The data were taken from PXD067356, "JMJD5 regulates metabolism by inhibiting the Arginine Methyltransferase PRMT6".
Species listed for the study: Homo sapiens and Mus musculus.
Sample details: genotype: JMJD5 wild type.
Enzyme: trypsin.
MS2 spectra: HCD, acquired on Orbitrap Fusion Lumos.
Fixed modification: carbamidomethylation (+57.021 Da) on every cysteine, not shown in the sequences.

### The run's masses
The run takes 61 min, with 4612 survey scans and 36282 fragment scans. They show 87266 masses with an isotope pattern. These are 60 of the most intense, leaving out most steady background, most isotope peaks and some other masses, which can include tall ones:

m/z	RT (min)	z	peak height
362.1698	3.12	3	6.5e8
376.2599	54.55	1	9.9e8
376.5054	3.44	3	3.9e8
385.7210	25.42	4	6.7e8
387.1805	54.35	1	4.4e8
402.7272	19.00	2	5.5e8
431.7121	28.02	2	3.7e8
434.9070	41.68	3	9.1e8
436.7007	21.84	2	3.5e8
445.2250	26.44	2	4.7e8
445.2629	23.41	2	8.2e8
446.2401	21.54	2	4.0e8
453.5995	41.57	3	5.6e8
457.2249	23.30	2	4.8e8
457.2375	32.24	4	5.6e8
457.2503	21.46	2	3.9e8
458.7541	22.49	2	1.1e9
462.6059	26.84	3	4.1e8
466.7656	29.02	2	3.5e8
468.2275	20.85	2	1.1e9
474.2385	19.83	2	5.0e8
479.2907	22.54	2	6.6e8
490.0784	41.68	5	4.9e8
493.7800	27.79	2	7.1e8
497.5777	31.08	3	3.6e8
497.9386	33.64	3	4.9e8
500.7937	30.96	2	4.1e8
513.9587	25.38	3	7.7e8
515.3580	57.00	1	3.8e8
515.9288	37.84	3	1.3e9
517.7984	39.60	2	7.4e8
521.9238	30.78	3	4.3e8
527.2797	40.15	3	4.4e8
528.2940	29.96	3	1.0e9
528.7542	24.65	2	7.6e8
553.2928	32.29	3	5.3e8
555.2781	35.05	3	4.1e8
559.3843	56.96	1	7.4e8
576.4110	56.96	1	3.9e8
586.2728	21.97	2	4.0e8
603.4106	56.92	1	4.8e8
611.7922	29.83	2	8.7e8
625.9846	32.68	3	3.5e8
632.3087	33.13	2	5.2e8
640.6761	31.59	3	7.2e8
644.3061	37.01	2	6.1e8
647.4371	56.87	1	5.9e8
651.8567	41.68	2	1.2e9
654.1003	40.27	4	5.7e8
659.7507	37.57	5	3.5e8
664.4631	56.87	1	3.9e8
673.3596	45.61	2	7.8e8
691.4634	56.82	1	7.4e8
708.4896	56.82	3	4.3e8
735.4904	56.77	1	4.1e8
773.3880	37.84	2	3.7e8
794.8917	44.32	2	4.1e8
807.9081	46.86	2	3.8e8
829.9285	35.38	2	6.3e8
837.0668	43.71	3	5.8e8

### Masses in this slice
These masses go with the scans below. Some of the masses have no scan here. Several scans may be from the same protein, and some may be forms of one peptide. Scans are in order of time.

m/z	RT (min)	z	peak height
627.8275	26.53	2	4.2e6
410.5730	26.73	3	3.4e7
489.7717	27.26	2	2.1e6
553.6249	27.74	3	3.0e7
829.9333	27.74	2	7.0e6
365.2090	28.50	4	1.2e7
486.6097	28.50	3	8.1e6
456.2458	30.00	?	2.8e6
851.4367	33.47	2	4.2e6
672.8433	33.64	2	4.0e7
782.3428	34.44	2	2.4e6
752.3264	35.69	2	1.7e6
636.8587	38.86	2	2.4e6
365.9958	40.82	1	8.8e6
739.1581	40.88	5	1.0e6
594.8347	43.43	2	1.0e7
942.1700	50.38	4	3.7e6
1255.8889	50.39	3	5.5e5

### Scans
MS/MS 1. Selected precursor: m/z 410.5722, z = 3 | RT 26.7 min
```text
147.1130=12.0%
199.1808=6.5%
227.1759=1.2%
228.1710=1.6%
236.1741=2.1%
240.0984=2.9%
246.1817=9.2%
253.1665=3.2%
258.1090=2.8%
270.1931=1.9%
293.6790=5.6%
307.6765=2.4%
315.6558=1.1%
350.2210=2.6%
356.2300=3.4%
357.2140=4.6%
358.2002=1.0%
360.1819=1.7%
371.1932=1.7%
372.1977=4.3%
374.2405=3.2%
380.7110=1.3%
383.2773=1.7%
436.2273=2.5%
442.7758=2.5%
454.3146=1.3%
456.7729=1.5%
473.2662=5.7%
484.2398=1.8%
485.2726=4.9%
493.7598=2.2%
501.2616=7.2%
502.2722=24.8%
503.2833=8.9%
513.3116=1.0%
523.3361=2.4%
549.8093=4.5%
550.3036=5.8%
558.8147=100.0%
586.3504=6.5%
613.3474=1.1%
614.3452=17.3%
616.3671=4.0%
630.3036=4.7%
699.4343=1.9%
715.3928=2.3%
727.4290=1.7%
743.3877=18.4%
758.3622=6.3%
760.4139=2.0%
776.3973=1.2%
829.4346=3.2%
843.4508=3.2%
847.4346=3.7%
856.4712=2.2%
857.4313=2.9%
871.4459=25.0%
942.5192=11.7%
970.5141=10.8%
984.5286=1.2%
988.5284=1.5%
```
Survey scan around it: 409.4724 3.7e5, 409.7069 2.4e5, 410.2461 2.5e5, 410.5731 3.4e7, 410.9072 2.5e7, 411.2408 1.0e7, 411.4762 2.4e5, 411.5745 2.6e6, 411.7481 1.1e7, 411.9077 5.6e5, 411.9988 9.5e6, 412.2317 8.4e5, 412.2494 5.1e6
Identified fragments:
- 147.11: y1 +K
- 246.18: y2 +V
- 374.24: y3 +Q
- 503.28: y4 +E
- 616.37: y5 +I
- 776.40: y6 +C
- 847.43: y7 +A
- 502.27: y8^2 +R
- 558.81: y9^2 +L
- 227.18: b2 +IL
- 383.28: b3 +R
- 454.31: b4 +A
- 614.35: b5 +C
- 307.68: b5^2
- 727.43: b6 +I
- 856.47: b7 +E
- 984.53: b8 +Q
- 228.17: y2-H2O
- 356.23: y3-H2O
- 357.21: y3-NH3
- 485.27: y4-H2O
- 493.76: y8-NH3^2
- 549.81: y9-H2O^2
- 550.30: y9-NH3^2
- 199.18: a2
- 586.35: a5
- 699.43: a6
- 240.10: internal EQ-H2O
- 258.11: internal EQ
- 270.19: internal LR
- 371.19: internal IEQ
- 501.26: internal LRAC
Possible identities:
  ILRACIEQVK, 0.70
  LLRACIEQVK, 0.25
The sequence fits with Ile and with Leu.
Protein: Little elongation complex subunit 2 (ICE2, Q659A1)

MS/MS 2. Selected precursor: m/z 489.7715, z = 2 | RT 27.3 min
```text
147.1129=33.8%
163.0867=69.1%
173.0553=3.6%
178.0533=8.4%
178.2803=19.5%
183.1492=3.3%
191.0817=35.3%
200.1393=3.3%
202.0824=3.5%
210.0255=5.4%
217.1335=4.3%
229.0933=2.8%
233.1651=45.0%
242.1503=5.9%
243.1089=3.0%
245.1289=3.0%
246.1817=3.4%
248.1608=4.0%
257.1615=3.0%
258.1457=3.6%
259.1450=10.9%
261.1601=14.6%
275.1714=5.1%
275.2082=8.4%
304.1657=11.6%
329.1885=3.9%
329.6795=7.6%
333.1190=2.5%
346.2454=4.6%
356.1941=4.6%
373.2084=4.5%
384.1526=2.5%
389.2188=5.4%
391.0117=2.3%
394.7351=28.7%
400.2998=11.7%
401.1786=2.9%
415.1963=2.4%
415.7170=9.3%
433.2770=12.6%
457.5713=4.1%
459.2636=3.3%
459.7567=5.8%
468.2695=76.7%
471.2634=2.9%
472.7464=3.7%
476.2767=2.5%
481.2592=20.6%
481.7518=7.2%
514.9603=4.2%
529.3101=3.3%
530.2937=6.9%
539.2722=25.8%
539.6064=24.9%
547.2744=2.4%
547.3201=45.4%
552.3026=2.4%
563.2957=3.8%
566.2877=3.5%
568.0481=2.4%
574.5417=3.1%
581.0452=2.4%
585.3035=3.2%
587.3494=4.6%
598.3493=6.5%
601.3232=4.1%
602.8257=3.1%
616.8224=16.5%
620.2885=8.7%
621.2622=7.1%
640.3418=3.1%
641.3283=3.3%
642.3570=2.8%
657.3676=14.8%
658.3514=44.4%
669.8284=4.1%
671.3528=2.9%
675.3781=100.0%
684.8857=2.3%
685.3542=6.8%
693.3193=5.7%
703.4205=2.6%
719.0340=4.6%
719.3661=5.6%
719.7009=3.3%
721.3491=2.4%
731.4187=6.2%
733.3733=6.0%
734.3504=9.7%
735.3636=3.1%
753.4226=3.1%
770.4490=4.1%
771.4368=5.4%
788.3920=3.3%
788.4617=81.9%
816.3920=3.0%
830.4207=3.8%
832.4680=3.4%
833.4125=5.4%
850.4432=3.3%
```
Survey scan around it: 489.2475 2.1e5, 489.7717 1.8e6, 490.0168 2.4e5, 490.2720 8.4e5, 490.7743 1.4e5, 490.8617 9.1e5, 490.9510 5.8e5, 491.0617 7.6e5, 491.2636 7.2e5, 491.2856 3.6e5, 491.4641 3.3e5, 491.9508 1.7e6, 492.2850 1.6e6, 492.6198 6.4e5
Identified fragments:
- 147.11: y1 +K
- 275.21: y2 +K
- 346.25: y3 +A
- 433.28: y4 +S
- 547.32: y5 +N
- 675.38: y6 +Q
- 788.46: y7 +L
- 394.74: y7^2
- 191.08: b1 +[Carbamyl]-F
- 304.17: b2 +L
- 529.31: y5-H2O
- 530.29: y5-NH3
- 657.37: y6-H2O
- 658.35: y6-NH3
- 329.19: y6-H2O^2
- 329.68: y6-NH3^2
- 770.45: y7-H2O
- 771.44: y7-NH3
- 415.20: b3-NH3
- 163.09: a1
- 481.26: precursor-NH3^2
- 200.14: internal AK
- 202.08: internal NS
- 242.15: internal LQ
- 243.11: internal QN
- 356.19: internal LQN
- 401.18: internal QNSA
Possible identities:
  [Carbamyl]-FLQNSAKK, 0.90
Protein: Little elongation complex subunit 2 (ICE2, Q659A1)

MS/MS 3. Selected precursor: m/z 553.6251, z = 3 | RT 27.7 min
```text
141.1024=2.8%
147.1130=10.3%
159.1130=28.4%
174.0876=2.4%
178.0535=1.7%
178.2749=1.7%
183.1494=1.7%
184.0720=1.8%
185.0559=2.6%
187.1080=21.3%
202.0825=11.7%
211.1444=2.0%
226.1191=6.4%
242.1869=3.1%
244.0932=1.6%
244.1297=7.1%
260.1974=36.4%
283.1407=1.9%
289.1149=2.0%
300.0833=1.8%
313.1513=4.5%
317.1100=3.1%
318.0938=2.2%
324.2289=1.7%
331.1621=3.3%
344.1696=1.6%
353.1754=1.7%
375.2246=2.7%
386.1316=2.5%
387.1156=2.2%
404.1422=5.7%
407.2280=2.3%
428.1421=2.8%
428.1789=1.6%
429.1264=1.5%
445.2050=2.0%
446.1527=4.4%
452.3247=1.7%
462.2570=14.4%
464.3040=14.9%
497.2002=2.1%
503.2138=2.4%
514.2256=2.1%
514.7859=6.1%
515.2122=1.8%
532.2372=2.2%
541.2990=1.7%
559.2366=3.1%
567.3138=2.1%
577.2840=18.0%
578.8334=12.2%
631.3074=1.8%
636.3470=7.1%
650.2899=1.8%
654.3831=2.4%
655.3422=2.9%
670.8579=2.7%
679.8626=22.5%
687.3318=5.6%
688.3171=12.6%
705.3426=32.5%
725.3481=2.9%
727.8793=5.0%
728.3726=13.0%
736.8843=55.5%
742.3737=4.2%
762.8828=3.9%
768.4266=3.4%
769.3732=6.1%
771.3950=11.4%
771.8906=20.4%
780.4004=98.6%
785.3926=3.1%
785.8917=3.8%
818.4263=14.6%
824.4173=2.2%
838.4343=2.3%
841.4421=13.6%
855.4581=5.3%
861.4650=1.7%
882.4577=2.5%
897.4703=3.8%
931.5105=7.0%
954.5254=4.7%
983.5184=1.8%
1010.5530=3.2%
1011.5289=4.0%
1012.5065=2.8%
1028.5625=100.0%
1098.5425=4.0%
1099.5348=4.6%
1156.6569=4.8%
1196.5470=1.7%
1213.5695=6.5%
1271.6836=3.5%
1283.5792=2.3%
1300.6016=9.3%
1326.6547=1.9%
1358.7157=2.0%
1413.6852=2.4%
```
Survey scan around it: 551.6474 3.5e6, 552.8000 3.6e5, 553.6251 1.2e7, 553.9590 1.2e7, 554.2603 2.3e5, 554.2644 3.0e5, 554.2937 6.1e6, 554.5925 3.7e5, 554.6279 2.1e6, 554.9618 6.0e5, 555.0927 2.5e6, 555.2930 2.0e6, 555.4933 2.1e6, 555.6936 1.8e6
Identified fragments:
- 147.11: y1 +K
- 260.20: y2 +L
- 375.22: y3 +D
- 462.26: y4 +S
- 577.28: y5 +D
- 705.34: y6 +Q
- 353.18: y6^2
- 818.43: y7 +I
- 931.51: y8 +L
- 1028.56: y9 +P
- 514.79: y9^2
- 1156.66: y10 +K
- 578.83: y10^2
- 1271.68: y11 +D
- 636.35: y11^2
- 1358.72: y12 +S
- 679.86: y12^2
- 736.88: y13^2 +N
- 780.40: y14^2 +S
- 187.11: b2 +VS
- 503.21: b5 +NSD
- 631.31: b6 +K
- 841.44: b8 +PL
- 954.53: b9 +I
- 242.19: y2-H2O
- 687.33: y6-H2O
- 688.32: y6-NH3
- 344.17: y6-H2O^2
- 1010.55: y9-H2O
- 1011.53: y9-NH3
- 670.86: y12-H2O^2
- 727.88: y13-H2O^2
- 728.37: y13-NH3^2
- 771.40: y14-H2O^2
- 771.89: y14-NH3^2
- 283.14: b3-H2O
- 824.42: b8-NH3
- 159.11: a2
- 174.09: internal SN-CO
- 183.15: internal PL-CO
- 184.07: internal SN-H2O
- 202.08: internal SN
- 211.14: internal PL
- 244.09: internal QD
- 244.13: internal DK
- 289.11: internal SNS
- 300.08: internal DSD-H2O
- 313.15: internal SDK-H2O
- 317.11: internal NSD
- 318.09: internal DSD
- 324.23: internal PLI
- 331.16: internal SDK
- 404.14: internal SNSD
- 445.21: internal NSDK
- 446.15: internal QDSD
- 452.32: internal KPLI
- 567.31: internal PLIQD
Possible identities:
  VSNSDKPLIQDSDLK, 0.99
Protein: Little elongation complex subunit 2 (ICE2, Q659A1)

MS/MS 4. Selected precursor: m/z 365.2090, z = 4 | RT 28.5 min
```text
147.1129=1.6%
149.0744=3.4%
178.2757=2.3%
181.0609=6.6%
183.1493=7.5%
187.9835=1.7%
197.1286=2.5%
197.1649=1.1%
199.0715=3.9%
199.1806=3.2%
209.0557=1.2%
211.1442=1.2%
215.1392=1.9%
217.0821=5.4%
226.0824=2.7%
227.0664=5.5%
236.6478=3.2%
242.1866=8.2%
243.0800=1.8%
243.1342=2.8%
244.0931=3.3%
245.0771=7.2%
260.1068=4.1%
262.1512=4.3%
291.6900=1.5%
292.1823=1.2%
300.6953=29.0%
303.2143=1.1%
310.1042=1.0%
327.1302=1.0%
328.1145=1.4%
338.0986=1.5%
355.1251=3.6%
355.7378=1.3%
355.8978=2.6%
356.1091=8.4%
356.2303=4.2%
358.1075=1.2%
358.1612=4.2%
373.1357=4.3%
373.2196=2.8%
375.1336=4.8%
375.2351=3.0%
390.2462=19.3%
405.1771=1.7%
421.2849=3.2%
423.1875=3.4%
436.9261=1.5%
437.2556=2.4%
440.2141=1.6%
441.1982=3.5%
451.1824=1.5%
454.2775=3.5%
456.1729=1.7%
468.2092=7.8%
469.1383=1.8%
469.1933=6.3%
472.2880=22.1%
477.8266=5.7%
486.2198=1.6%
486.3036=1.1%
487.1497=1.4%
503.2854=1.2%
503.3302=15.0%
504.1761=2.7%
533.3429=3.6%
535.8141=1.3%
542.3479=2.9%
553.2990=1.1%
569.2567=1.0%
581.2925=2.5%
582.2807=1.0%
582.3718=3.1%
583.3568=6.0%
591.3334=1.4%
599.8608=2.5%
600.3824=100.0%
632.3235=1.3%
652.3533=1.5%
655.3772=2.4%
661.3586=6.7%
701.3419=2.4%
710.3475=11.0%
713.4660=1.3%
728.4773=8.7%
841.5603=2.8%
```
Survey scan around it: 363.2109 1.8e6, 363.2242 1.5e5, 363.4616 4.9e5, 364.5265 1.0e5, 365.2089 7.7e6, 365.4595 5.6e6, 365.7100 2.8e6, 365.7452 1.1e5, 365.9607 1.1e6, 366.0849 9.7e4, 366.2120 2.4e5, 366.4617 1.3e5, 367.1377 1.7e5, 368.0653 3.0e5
Identified fragments:
- 147.11: y1 +K
- 303.21: y2 +R
- 390.25: y3 +S
- 503.33: y4 +I
- 600.38: y5 +P
- 300.70: y5^2
- 728.48: y6 +K
- 841.56: y7 +L
- 421.28: y7^2
- 477.83: y8^2 +L
- 542.35: y9^2 +E
- 599.86: y10^2 +D
- 260.11: b2 +MQ
- 375.13: b3 +D
- 504.18: b4 +E
- 373.22: y3-NH3
- 486.30: y4-NH3
- 582.37: y5-H2O
- 583.36: y5-NH3
- 291.69: y5-H2O^2
- 292.18: y5-NH3^2
- 355.74: y6-H2O^2
- 356.23: y6-NH3^2
- 533.34: y9-H2O^2
- 655.38: y11-NH3^2
- 243.08: b2-NH3
- 358.11: b3-NH3
- 487.15: b4-NH3
- 183.15: internal PI-CO
- 211.14: internal PI
- 215.14: internal EL-CO
- 217.08: internal DE-CO
- 227.07: internal DE-H2O
- 242.19: internal LK
- 243.13: internal EL
- 244.09: internal QD
- 245.08: internal DE
- 355.13: internal QDE-H2O
- 358.16: internal DEL
- 373.14: internal QDE
- 454.28: internal PISR
- 486.22: internal QDEL
Possible identities:
  MQDELLKPISRK, 0.99
Protein: Little elongation complex subunit 2 (ICE2, Q659A1)

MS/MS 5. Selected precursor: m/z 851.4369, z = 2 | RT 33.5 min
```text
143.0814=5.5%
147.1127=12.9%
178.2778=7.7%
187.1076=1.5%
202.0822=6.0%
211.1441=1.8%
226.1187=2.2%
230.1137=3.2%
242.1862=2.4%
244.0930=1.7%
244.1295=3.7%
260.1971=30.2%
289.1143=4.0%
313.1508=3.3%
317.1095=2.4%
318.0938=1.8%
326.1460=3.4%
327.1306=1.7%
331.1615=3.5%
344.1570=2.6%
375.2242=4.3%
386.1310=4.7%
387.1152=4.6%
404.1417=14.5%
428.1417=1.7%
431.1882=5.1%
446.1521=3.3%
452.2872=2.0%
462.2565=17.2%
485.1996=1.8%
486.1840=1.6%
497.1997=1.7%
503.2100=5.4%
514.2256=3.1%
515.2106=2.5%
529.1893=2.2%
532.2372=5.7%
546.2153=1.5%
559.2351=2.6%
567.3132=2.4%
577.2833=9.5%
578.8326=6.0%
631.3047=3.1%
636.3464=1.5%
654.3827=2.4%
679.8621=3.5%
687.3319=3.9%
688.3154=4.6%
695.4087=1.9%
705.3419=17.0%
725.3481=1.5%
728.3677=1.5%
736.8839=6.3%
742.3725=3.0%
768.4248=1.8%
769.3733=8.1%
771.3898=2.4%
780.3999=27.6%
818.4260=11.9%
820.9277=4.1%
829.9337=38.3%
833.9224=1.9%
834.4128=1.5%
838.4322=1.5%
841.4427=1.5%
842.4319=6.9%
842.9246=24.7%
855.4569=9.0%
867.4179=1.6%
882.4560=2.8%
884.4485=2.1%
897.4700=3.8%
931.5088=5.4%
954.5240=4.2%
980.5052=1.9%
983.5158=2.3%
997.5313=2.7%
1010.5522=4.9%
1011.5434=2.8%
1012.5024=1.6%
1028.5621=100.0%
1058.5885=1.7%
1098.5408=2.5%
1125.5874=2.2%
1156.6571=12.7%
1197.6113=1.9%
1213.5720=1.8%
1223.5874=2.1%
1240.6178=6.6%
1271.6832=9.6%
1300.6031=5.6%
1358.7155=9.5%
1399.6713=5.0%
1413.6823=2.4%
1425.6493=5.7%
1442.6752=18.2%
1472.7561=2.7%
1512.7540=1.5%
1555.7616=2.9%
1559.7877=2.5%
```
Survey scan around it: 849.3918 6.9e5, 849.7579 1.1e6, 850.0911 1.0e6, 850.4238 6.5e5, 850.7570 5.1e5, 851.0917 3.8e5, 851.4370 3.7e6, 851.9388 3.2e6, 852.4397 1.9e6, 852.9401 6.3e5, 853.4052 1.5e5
Relative to scan 3, this peptide measures about 43.01 Da heavier. Shared peaks include that scan's y10, y10^2, y11, y11^2, y12, y12^2, y13^2 and y14^2. Shifted by that mass: that scan's b2 to 230.11, b5 to 546.22, b8 to 884.45, b9 to 997.53.
Identified fragments:
- 147.11: y1 +K
- 260.20: y2 +L
- 375.22: y3 +D
- 462.26: y4 +S
- 577.28: y5 +D
- 705.34: y6 +Q
- 818.43: y7 +I
- 931.51: y8 +L
- 1028.56: y9 +P
- 1156.66: y10 +K
- 578.83: y10^2
- 1271.68: y11 +D
- 636.35: y11^2
- 1358.72: y12 +S
- 679.86: y12^2
- 1472.76: y13 +N
- 736.88: y13^2
- 1559.79: y14 +S
- 780.40: y14^2
- 143.08: b1 +[Carbamyl]-V
- 230.11: b2 +S
- 344.16: b3 +N
- 431.19: b4 +S
- 546.22: b5 +D
- 884.45: b8 +KPL
- 997.53: b9 +I
- 1125.59: b10 +Q
- 1240.62: b11 +D
- 1442.68: b13 +SD
- 1555.76: b14 +L
- 242.19: y2-H2O
- 687.33: y6-H2O
- 688.32: y6-NH3
- 1010.55: y9-H2O
- 1011.54: y9-NH3
- 728.37: y13-NH3^2
- 771.39: y14-H2O^2
- 326.15: b3-H2O
- 327.13: b3-NH3
- 529.19: b5-NH3
- 867.42: b8-NH3
- 980.51: b9-NH3
- 1223.59: b11-NH3
- 1425.65: b13-NH3
- 769.37: b14-H2O^2
- 842.43: precursor-H2O^2
- 842.92: precursor-NH3^2
- 202.08: internal SN
- 211.14: internal PL
- 244.09: internal QD
- 244.13: internal DK
- 289.11: internal SNS
- 313.15: internal SDK-H2O
- 317.11: internal NSD
- 318.09: internal DSD
- 331.16: internal SDK
- 404.14: internal SNSD
- 446.15: internal QDSD
- 452.29: internal PLIQ
- 567.31: internal PLIQD
Possible identities:
  [Carbamyl]-VSNSDKPLIQDSDLK, 0.75
Protein: Little elongation complex subunit 2 (ICE2, Q659A1), if the peptide is right

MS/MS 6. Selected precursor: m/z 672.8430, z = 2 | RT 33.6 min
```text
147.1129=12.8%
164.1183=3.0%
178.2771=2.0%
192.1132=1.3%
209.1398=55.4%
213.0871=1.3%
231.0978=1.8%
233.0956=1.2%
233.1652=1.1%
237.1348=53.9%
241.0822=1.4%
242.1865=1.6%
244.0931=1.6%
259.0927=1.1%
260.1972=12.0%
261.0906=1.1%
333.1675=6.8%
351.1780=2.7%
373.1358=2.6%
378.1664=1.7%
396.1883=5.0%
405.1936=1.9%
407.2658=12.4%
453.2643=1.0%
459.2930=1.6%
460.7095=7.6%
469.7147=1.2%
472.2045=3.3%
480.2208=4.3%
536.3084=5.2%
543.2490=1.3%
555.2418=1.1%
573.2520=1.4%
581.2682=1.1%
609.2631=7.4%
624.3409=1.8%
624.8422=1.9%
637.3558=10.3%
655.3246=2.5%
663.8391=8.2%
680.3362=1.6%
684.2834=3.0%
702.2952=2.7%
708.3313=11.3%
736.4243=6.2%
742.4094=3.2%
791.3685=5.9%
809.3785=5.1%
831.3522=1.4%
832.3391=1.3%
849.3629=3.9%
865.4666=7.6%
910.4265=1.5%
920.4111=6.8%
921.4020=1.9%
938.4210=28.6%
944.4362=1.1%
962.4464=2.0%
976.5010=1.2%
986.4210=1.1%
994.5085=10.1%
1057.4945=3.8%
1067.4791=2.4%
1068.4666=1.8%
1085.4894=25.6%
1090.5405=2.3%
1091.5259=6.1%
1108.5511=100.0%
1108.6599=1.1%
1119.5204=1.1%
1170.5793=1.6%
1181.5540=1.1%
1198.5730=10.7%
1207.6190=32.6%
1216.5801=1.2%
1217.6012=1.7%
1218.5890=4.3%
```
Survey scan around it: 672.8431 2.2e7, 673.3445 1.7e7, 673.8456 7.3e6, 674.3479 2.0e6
Identified fragments:
- 147.11: y1 +K
- 260.20: y2 +L
- 407.27: y3 +F
- 536.31: y4 +E
- 637.36: y5 +T
- 736.42: y6 +V
- 865.47: y7 +E
- 994.51: y8 +E
- 1108.55: y9 +N
- 1207.62: y10 +V
- 237.13: b2 +HV
- 351.18: b3 +N
- 480.22: b4 +E
- 609.26: b5 +E
- 708.33: b6 +V
- 809.38: b7 +T
- 405.19: b7^2
- 938.42: b8 +E
- 469.71: b8^2
- 1085.49: b9 +F
- 543.25: b9^2
- 1198.57: b10 +L
- 242.19: y2-H2O
- 976.50: y8-H2O
- 1090.54: y9-H2O
- 1091.53: y9-NH3
- 333.17: b3-H2O
- 791.37: b7-H2O
- 396.19: b7-H2O^2
- 920.41: b8-H2O
- 921.40: b8-NH3
- 460.71: b8-H2O^2
- 1067.48: b9-H2O
- 1068.47: b9-NH3
- 1181.55: b10-NH3
- 209.14: a2
- 581.27: a5
- 680.34: a6
- 910.43: a8
- 1057.49: a9
- 1170.58: a10
- 663.84: precursor-H2O^2
- 213.09: internal TE-H2O
- 231.10: internal TE
- 241.08: internal EE-H2O
- 244.09: internal NE
- 259.09: internal EE
- 373.14: internal NEE
- 378.17: internal TEF
- 472.20: internal VNEE
Possible identities:
  HVNEEVTEFLK, 0.99
Protein: Little elongation complex subunit 2 (ICE2, Q659A1)

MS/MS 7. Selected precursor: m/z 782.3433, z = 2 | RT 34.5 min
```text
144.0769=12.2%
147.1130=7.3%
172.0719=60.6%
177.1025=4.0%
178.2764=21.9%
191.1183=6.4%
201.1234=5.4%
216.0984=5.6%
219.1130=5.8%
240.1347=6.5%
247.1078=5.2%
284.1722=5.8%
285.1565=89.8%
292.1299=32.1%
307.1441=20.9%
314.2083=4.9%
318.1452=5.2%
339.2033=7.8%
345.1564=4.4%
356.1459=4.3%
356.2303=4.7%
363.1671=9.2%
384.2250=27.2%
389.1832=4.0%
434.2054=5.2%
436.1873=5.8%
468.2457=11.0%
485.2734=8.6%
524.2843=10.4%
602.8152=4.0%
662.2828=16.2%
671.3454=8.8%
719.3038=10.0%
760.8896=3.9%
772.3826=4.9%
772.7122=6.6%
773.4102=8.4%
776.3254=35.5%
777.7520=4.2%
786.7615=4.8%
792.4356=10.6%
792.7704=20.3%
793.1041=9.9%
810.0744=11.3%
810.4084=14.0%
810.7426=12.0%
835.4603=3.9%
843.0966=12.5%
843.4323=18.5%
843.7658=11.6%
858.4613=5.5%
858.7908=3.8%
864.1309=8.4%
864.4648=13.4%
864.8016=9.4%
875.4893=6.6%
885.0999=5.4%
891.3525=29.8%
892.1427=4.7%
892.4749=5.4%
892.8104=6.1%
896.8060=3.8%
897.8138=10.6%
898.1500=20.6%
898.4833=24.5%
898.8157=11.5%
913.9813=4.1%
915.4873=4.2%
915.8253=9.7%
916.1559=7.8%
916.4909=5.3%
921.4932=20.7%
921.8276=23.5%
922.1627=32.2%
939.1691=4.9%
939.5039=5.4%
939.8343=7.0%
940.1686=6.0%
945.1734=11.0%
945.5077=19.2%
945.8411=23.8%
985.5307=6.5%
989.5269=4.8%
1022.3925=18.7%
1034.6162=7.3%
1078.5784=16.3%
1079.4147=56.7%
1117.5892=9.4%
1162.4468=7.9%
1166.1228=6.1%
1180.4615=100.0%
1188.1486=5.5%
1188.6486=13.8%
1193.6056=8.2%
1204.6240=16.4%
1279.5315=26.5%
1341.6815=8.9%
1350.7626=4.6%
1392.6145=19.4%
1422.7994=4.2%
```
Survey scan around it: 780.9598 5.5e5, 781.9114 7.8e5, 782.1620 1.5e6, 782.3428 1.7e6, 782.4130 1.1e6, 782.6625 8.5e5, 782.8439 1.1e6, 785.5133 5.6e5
Identified fragments:
- 147.11: y1 +K
- 307.14: y2 +C
- 436.19: y3 +E
- 662.28: y5 +PE
- 719.30: y6 +G
- 776.33: y7 +G
- 891.35: y8 +D
- 1022.39: y9 +M
- 1079.41: y10 +G
- 1180.46: y11 +T
- 1279.53: y12 +V
- 1392.61: y13 +L
- 172.07: b1 +[Carbamyl]-Q
- 285.16: b2 +L
- 384.23: b3 +V
- 485.27: b4 +T
- 1162.45: y11-H2O
- 468.25: b4-NH3
- 524.28: b5-H2O
- 144.08: a1
- 356.23: a3
- 201.12: internal VT
- 314.21: internal LVT
- 356.15: internal PEE
- 389.18: internal VTGM
Possible identities:
  [Carbamyl]-QLVTGMDGGPEECK, 0.90
Protein: Little elongation complex subunit 2 (ICE2, Q659A1)

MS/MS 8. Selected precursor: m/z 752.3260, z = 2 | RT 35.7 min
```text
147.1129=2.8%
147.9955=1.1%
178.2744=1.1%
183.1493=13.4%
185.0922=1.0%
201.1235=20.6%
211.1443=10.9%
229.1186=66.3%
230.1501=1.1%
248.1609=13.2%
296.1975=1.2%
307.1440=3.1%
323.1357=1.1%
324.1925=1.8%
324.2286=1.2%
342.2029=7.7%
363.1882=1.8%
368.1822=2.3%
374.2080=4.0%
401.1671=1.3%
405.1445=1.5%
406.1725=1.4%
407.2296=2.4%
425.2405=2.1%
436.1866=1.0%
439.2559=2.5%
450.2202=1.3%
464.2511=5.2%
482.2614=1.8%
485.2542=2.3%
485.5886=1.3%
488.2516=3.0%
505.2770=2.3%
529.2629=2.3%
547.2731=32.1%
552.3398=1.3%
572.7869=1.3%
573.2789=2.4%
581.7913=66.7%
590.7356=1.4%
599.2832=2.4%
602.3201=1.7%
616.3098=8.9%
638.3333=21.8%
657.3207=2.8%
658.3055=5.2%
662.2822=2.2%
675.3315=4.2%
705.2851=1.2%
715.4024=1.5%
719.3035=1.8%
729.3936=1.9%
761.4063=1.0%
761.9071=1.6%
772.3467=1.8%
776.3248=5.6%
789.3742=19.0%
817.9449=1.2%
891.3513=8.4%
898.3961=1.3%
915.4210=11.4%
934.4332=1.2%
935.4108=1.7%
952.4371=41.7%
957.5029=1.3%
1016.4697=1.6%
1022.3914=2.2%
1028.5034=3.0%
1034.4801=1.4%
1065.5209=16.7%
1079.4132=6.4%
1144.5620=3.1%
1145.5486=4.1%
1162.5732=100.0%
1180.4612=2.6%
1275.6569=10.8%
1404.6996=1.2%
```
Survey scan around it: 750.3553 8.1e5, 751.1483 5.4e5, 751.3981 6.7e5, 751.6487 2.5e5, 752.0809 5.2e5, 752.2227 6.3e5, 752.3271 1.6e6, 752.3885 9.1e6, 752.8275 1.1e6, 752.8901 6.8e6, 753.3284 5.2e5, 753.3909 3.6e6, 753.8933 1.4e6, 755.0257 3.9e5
Against scan 7, the neutral mass is about 60.03 Da lighter. The peaks in common include that scan's y3, y5, y6, y7, y8, y9, y10 and y11. Moved by the same mass: that scan's b3 to 324.19, b4 to 425.24.
Identified fragments:
- 147.11: y1 +K
- 307.14: y2 +C
- 436.19: y3 +E
- 662.28: y5 +PE
- 719.30: y6 +G
- 776.32: y7 +G
- 891.35: y8 +D
- 1022.39: y9 +M
- 1079.41: y10 +G
- 1180.46: y11 +T
- 590.74: y11^2
- 324.19: b3 +[Gln->pyro-Glu]-QLV
- 425.24: b4 +T
- 482.26: b5 +G
- 407.23: b4-H2O
- 464.25: b5-H2O
- 296.20: a3
Possible identities:
  [Gln->pyro-Glu]-QLVTGMDGGPEECK, 0.90
Protein: Little elongation complex subunit 2 (ICE2, Q659A1)
Likely co-fragmented peptide: VELPLYNQPSDTK (2+), giving b2 229.12, y2 248.16, b3 342.20, y3 363.19, b4 439.26, y4 450.22, y5 547.27, b5 552.34, y6 675.33, b6 715.40, y7 789.37, y8 952.44, b8 957.50, y9 1065.52, y10 1162.57, y11 1275.66, y12 1404.70

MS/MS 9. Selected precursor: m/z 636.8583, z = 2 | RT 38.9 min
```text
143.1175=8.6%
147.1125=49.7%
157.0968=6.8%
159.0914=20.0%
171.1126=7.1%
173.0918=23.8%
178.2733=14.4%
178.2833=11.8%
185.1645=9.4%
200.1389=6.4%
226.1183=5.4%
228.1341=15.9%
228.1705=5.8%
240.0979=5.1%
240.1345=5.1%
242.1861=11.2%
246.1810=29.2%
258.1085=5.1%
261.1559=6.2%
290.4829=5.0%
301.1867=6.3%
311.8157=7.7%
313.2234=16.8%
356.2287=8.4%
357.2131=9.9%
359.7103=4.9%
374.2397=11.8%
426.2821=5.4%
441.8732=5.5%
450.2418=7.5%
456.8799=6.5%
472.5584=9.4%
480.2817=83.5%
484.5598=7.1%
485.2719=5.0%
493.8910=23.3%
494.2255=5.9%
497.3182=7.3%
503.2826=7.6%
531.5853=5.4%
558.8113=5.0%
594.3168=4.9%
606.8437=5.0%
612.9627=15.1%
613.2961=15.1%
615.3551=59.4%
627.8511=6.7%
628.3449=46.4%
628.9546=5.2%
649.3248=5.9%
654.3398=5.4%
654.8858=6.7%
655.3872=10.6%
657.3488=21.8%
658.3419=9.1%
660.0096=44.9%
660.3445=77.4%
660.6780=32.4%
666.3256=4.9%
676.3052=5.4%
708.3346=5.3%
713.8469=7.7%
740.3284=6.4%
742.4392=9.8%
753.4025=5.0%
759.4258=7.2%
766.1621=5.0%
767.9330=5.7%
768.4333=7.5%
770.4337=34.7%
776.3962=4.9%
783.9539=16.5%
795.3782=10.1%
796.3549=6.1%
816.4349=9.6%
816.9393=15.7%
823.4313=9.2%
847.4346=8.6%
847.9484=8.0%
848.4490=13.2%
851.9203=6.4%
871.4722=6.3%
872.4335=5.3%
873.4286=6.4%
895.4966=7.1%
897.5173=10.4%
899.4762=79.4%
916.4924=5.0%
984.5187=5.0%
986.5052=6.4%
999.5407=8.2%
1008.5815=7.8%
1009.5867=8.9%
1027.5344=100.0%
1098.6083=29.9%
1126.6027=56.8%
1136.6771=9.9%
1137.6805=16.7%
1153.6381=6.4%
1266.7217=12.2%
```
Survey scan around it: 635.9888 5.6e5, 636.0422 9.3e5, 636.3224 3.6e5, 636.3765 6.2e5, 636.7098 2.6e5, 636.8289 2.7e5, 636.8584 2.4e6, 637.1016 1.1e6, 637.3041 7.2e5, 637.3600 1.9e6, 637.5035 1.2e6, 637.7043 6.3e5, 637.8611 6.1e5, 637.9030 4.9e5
Identified fragments:
- 147.11: y1 +K
- 246.18: y2 +V
- 374.24: y3 +Q
- 503.28: y4 +E
- 776.40: y6 +CI
- 847.43: y7 +A
- 558.81: y9^2 +LR
- 157.10: b1 +[Carbamyl]-I
- 426.28: b3 +LR
- 497.32: b4 +A
- 657.35: b5 +C
- 770.43: b6 +I
- 899.48: b7 +E
- 450.24: b7^2
- 1027.53: b8 +Q
- 1126.60: b9 +V
- 228.17: y2-H2O
- 356.23: y3-H2O
- 357.21: y3-NH3
- 485.27: y4-H2O
- 986.51: y8-NH3
- 1098.61: y9-H2O
- 753.40: b6-NH3
- 242.19: a2
- 742.44: a6
- 999.54: a8
- 627.85: precursor-H2O^2
- 628.34: precursor-NH3^2
Possible identities:
  [Carbamyl]-ILRACIEQVK, 0.65
  [Carbamyl]-LLRACIEQVK, 0.20
The sequence fits with Ile and with Leu.
Protein: Little elongation complex subunit 2 (ICE2, Q659A1)

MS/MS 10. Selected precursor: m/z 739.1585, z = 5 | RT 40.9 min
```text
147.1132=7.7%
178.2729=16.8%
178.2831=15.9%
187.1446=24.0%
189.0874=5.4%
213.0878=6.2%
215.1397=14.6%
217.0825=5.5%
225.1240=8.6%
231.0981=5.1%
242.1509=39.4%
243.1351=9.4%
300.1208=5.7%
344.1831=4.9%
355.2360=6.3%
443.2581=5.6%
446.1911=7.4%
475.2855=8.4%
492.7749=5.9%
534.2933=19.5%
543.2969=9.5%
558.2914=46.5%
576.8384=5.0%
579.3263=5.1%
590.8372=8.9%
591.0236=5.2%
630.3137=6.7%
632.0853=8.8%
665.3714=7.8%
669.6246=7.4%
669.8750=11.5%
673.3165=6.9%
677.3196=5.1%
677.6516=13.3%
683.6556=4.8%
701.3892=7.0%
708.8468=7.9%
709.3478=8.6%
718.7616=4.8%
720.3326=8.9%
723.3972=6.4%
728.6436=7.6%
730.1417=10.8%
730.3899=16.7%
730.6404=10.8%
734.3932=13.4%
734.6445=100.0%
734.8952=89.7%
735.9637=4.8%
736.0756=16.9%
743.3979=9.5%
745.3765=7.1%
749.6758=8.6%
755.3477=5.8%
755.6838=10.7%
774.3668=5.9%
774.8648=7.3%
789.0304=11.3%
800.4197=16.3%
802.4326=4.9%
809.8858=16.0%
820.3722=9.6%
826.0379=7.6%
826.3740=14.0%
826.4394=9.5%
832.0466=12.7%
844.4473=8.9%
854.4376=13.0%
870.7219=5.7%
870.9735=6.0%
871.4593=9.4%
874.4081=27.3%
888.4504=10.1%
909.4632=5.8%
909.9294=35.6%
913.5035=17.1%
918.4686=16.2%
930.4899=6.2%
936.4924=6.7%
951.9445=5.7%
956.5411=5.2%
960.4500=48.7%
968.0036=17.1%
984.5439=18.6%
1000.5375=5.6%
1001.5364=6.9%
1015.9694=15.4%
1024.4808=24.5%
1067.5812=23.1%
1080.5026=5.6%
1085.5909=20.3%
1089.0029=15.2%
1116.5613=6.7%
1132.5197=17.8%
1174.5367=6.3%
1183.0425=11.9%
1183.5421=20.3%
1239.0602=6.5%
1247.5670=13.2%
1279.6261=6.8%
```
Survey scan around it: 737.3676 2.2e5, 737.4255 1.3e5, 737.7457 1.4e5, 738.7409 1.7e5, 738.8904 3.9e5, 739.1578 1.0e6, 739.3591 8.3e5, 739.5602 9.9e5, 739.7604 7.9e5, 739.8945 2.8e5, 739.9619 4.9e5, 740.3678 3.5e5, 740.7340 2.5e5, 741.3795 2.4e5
Identified fragments:
- 147.11: y1 +K
- 558.29: y5
- 673.32: y6 +D
- 888.45: y8 +SK
- 1001.54: y9 +I
- 1116.56: y10 +D
- 1279.63: y11 +Y
- 708.85: y12^2 +H
- 774.37: y13^2 +M
- 809.89: y14^2 +A
- 874.41: y15^2 +E
- 909.93: y16^2 +A
- 960.45: y17^2 +T
- 1024.48: y18^2 +Q
- 1089.00: y19^2 +E
- 1132.52: y20^2 +S
- 755.35: y20^3
- 1183.04: y21^2 +T
- 789.03: y21^3
- 1247.57: y22^2 +E
- 832.05: y22^3
- 242.15: b2 +LQ
- 355.24: b3 +L
- 800.42: b7
- 913.50: b8 +I
- 984.54: b9 +A
- 492.77: b9^2
- 1085.59: b10 +T
- 543.30: b10^2
- 951.94: y17-NH3^2
- 1015.97: y18-NH3^2
- 1174.54: y21-NH3^2
- 1239.06: y22-NH3^2
- 225.12: b2-NH3
- 1067.58: b10-H2O
- 534.29: b10-H2O^2
- 590.84: b11-H2O^2
- 956.54: a9
- 187.14: internal TI-CO
- 189.09: internal TS
- 213.09: internal DP
- 215.14: internal TI
- 217.08: internal SE
- 231.10: internal ET
- 243.14: internal IE
- 344.18: internal TIE
- 446.19: internal SKDD
- 709.35: y12^2 iso1
- 755.68: y20^3 iso1
- 774.86: y13^2 iso1
- 1183.54: y21^2 iso1
Possible identities:
  LQLSKDDIATIETSEQTAEAMHYDISKDPNAEK, 0.99
Protein: Little elongation complex subunit 2 (ICE2, Q659A1)

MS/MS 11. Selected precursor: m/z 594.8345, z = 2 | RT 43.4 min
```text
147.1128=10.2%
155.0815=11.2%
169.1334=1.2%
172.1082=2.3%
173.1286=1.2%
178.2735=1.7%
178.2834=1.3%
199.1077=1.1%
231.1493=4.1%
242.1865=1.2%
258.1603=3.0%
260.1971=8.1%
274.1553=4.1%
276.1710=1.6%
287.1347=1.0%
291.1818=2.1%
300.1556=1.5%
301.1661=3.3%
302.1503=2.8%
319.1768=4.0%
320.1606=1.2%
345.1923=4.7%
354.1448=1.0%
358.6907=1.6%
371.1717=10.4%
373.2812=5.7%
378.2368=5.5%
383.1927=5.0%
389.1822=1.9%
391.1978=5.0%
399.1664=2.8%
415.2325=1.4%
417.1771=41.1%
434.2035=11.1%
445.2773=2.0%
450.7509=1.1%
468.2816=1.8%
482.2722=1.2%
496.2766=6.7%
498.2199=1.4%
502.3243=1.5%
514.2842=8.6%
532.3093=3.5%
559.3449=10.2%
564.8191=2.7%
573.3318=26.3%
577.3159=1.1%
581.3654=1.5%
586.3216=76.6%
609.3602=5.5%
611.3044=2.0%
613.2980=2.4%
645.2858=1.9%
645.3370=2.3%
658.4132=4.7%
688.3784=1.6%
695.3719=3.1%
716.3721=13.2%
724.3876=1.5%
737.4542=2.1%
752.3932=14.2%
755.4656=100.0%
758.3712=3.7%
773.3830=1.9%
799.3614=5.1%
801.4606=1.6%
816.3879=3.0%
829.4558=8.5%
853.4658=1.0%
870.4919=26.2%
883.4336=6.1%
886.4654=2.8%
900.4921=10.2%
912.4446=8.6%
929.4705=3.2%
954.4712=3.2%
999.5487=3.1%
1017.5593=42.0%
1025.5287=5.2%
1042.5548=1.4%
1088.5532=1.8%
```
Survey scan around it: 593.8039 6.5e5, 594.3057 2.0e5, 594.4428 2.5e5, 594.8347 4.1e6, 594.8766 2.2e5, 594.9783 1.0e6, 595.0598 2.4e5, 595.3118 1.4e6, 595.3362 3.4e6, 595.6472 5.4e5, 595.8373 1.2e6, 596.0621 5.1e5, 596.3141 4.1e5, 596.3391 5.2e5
Identified fragments:
- 147.11: y1 +K
- 260.20: y2 +L
- 373.28: y3 +I
- 502.32: y4 +E
- 559.34: y5 +G
- 658.41: y6 +V
- 755.47: y7 +P
- 378.24: y7^2
- 870.49: y8 +D
- 1017.56: y9 +F
- 172.11: b1 +[Carbamyl]-K
- 319.18: b2 +F
- 434.20: b3 +D
- 816.39: b7
- 929.47: b8 +I
- 1042.55: b9 +L
- 242.19: y2-H2O
- 737.45: y7-H2O
- 853.47: y8-NH3
- 999.55: y9-H2O
- 301.17: b2-H2O
- 302.15: b2-NH3
- 417.18: b3-NH3
- 613.30: b5-NH3
- 799.36: b7-NH3
- 912.44: b8-NH3
- 1025.53: b9-NH3
- 291.18: a2
- 586.32: precursor-NH3^2
- 300.16: internal GEI
- 383.19: internal PVGE
- 496.28: internal PVGEI
- 609.36: internal PVGEIL
Possible identities:
  [Carbamyl]-KFDPVGEILK, 0.90
Protein: Little elongation complex subunit 2 (ICE2, Q659A1)

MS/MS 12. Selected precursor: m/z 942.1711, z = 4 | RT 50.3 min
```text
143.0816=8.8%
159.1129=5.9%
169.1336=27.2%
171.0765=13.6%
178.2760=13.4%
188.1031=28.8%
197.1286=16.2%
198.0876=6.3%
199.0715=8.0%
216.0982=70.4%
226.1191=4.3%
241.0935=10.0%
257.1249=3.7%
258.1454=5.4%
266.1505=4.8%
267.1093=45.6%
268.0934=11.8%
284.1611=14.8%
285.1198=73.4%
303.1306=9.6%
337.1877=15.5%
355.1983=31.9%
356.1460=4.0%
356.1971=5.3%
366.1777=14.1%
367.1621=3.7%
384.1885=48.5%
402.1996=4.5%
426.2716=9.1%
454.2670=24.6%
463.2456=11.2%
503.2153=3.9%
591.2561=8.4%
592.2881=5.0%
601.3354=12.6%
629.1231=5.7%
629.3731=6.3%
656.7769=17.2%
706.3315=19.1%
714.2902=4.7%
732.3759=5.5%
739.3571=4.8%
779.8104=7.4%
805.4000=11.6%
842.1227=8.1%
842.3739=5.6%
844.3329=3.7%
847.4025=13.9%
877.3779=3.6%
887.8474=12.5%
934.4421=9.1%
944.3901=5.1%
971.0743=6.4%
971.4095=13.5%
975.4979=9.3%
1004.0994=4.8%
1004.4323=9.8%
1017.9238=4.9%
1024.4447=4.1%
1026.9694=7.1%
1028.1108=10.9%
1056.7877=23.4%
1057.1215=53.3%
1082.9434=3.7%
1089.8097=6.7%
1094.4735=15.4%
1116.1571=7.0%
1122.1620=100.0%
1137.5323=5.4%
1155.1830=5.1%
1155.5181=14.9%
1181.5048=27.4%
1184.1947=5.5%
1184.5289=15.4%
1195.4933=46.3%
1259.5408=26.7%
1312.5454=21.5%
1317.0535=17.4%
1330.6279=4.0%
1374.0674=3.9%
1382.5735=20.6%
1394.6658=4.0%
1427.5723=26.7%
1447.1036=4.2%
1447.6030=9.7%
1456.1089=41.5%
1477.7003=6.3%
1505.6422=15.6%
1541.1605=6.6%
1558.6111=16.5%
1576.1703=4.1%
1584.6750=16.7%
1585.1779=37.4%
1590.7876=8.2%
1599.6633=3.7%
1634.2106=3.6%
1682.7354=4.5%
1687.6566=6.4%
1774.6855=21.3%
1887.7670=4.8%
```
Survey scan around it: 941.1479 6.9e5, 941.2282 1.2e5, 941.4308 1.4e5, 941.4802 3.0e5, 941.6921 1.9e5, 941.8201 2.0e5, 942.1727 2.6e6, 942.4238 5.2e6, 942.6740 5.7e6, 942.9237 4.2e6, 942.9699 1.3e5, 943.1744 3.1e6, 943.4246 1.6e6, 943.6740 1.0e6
Identified fragments:
- 463.25: y3 +CRK
- 592.29: y4 +E
- 706.33: y5 +N
- 805.40: y6 +V
- 934.44: y7 +E
- 1094.47: y8 +C
- 1181.50: y9 +S
- 591.26: y9^2
- 1312.55: y10 +M
- 656.78: y10^2
- 1427.57: y11 +D
- 714.29: y11^2
- 1558.61: y12 +M
- 779.81: y12^2
- 1687.66: y13 +E
- 844.33: y13^2
- 1774.69: y14 +S
- 887.85: y14^2
- 1887.77: y15 +I
- 944.39: y15^2
- 1017.92: y16^2 +F
- 1195.49: y19^2 +PEE
- 1259.54: y20^2 +K
- 1317.05: y21^2 +D
- 1382.57: y22^2 +M
- 1456.11: y23^2 +F
- 971.07: y23^3
- 1505.64: y24^2 +V
- 1004.10: y24^3
- 1541.16: y25^2 +A
- 1584.68: y26^2 +S
- 1056.79: y26^3
- 1634.21: y27^2 +V
- 1089.81: y27^3
- 1682.74: y28^2 +P
- 1122.16: y28^3
- 1155.18: y29^3 +V
- 1184.19: y30^3 +S
- 216.10: b2 +NT
- 303.13: b3 +S
- 402.20: b4 +V
- 1374.07: y22-NH3^2
- 1447.10: y23-H2O^2
- 1447.60: y23-NH3^2
- 1576.17: y26-NH3^2
- 198.09: b2-H2O
- 199.07: b2-NH3
- 285.12: b3-H2O
- 384.19: b4-H2O
- 739.36: b8-NH3
- 188.10: a2
- 169.13: internal VP-CO
- 197.13: internal VP
- 258.15: internal VSA
- 266.15: internal SVP-H2O
- 284.16: internal SVP
- 337.19: internal KPE-H2O
- 355.20: internal KPE
- 356.15: internal PEE
- 454.27: internal PVSAV
- 503.22: internal PEEF
- 601.34: internal PVSAVF
- 971.41: y23^3 iso1
- 1004.43: y24^3 iso1
- 1057.12: y26^3 iso1
- 1155.52: y29^3 iso1
- 1184.53: y30^3 iso1
- 1585.18: y26^2 iso1
Possible identities:
  NTSVPVSAVFMDKPEEFISEMDMSCEVNECRK, 0.99
Protein: Little elongation complex subunit 2 (ICE2, Q659A1)

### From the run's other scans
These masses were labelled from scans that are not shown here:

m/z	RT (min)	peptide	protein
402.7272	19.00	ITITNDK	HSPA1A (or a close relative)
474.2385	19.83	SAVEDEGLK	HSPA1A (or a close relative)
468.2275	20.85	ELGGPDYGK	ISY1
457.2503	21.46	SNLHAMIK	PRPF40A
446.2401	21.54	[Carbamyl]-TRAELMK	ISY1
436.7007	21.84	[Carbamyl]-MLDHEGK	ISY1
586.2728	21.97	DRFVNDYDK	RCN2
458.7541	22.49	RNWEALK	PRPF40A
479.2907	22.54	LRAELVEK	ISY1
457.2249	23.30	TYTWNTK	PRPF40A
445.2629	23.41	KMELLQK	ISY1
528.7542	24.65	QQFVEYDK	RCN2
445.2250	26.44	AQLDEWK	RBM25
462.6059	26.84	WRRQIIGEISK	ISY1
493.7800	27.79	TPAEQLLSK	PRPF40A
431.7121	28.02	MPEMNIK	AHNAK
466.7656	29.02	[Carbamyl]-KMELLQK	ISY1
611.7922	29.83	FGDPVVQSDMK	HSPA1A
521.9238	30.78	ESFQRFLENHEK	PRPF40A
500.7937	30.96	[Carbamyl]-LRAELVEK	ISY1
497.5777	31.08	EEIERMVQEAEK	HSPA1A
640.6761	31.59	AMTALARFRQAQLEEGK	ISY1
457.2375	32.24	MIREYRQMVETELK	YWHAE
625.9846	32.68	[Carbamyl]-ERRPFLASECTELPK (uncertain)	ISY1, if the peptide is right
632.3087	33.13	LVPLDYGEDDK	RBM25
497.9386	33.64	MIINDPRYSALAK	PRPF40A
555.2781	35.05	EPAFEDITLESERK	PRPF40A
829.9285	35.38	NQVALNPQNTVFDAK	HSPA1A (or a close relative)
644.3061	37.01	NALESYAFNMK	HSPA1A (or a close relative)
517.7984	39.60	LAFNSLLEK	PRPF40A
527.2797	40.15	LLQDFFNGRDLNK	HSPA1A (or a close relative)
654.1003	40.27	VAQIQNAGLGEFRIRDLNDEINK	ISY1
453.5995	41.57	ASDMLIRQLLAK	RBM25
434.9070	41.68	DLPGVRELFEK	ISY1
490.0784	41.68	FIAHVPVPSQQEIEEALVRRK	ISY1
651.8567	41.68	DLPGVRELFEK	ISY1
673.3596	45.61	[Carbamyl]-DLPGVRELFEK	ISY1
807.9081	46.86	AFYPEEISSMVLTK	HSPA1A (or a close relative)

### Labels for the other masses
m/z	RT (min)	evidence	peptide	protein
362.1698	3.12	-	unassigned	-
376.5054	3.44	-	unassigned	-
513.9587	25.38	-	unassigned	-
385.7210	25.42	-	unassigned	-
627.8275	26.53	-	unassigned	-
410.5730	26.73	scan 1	ILRACIEQVK (I or L uncertain)	ICE2
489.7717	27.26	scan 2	[Carbamyl]-FLQNSAKK	ICE2
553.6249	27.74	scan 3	VSNSDKPLIQDSDLK	ICE2
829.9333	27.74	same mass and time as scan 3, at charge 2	VSNSDKPLIQDSDLK	ICE2
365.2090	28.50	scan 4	MQDELLKPISRK	ICE2
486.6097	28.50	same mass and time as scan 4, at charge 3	MQDELLKPISRK	ICE2
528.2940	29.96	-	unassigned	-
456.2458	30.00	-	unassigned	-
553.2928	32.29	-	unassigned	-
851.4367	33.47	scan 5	[Carbamyl]-VSNSDKPLIQDSDLK (uncertain)	ICE2, if the peptide is right
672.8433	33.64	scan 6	HVNEEVTEFLK	ICE2
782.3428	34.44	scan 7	[Carbamyl]-QLVTGMDGGPEECK	ICE2
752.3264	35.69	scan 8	[Gln->pyro-Glu]-QLVTGMDGGPEECK	ICE2
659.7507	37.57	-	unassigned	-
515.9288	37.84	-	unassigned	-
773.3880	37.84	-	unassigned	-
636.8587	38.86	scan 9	[Carbamyl]-ILRACIEQVK (I or L uncertain)	ICE2
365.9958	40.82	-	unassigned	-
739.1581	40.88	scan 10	LQLSKDDIATIETSEQTAEAMHYDISKDPNAEK	ICE2
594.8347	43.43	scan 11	[Carbamyl]-KFDPVGEILK	ICE2
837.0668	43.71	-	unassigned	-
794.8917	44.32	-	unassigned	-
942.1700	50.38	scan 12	NTSVPVSAVFMDKPEEFISEMDMSCEVNECRK	ICE2
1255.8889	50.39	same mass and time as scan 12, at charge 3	NTSVPVSAVFMDKPEEFISEMDMSCEVNECRK	ICE2
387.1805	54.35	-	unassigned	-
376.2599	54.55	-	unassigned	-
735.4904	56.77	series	probably a PEG-type polymer or detergent, one of a series with steps of C2H4O	-
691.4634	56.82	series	probably a PEG-type polymer or detergent, one of a series with steps of C2H4O	-
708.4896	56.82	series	probably a PEG-type polymer or detergent, one of a series with steps of C2H4O	-
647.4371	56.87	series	probably a PEG-type polymer or detergent, one of a series with steps of C2H4O	-
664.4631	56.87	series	probably a PEG-type polymer or detergent, one of a series with steps of C2H4O	-
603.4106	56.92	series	probably a PEG-type polymer or detergent, one of a series with steps of C2H4O	-
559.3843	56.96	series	probably a PEG-type polymer or detergent, one of a series with steps of C2H4O	-
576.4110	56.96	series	probably a PEG-type polymer or detergent, one of a series with steps of C2H4O	-
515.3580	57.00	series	probably a PEG-type polymer or detergent, one of a series with steps of C2H4O	-

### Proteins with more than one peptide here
- Scans 1, 2, 3, 4, 6, 7, 8, 9, 10, 11 and 12: 9 peptides of Little elongation complex subunit 2 (ICE2, Q659A1). These scans cover residues 141-159, 178-187, 239-271, 354-385, 469-482, 495-509 and 641-662 of its 982 residues. Scan 5 may belong here too.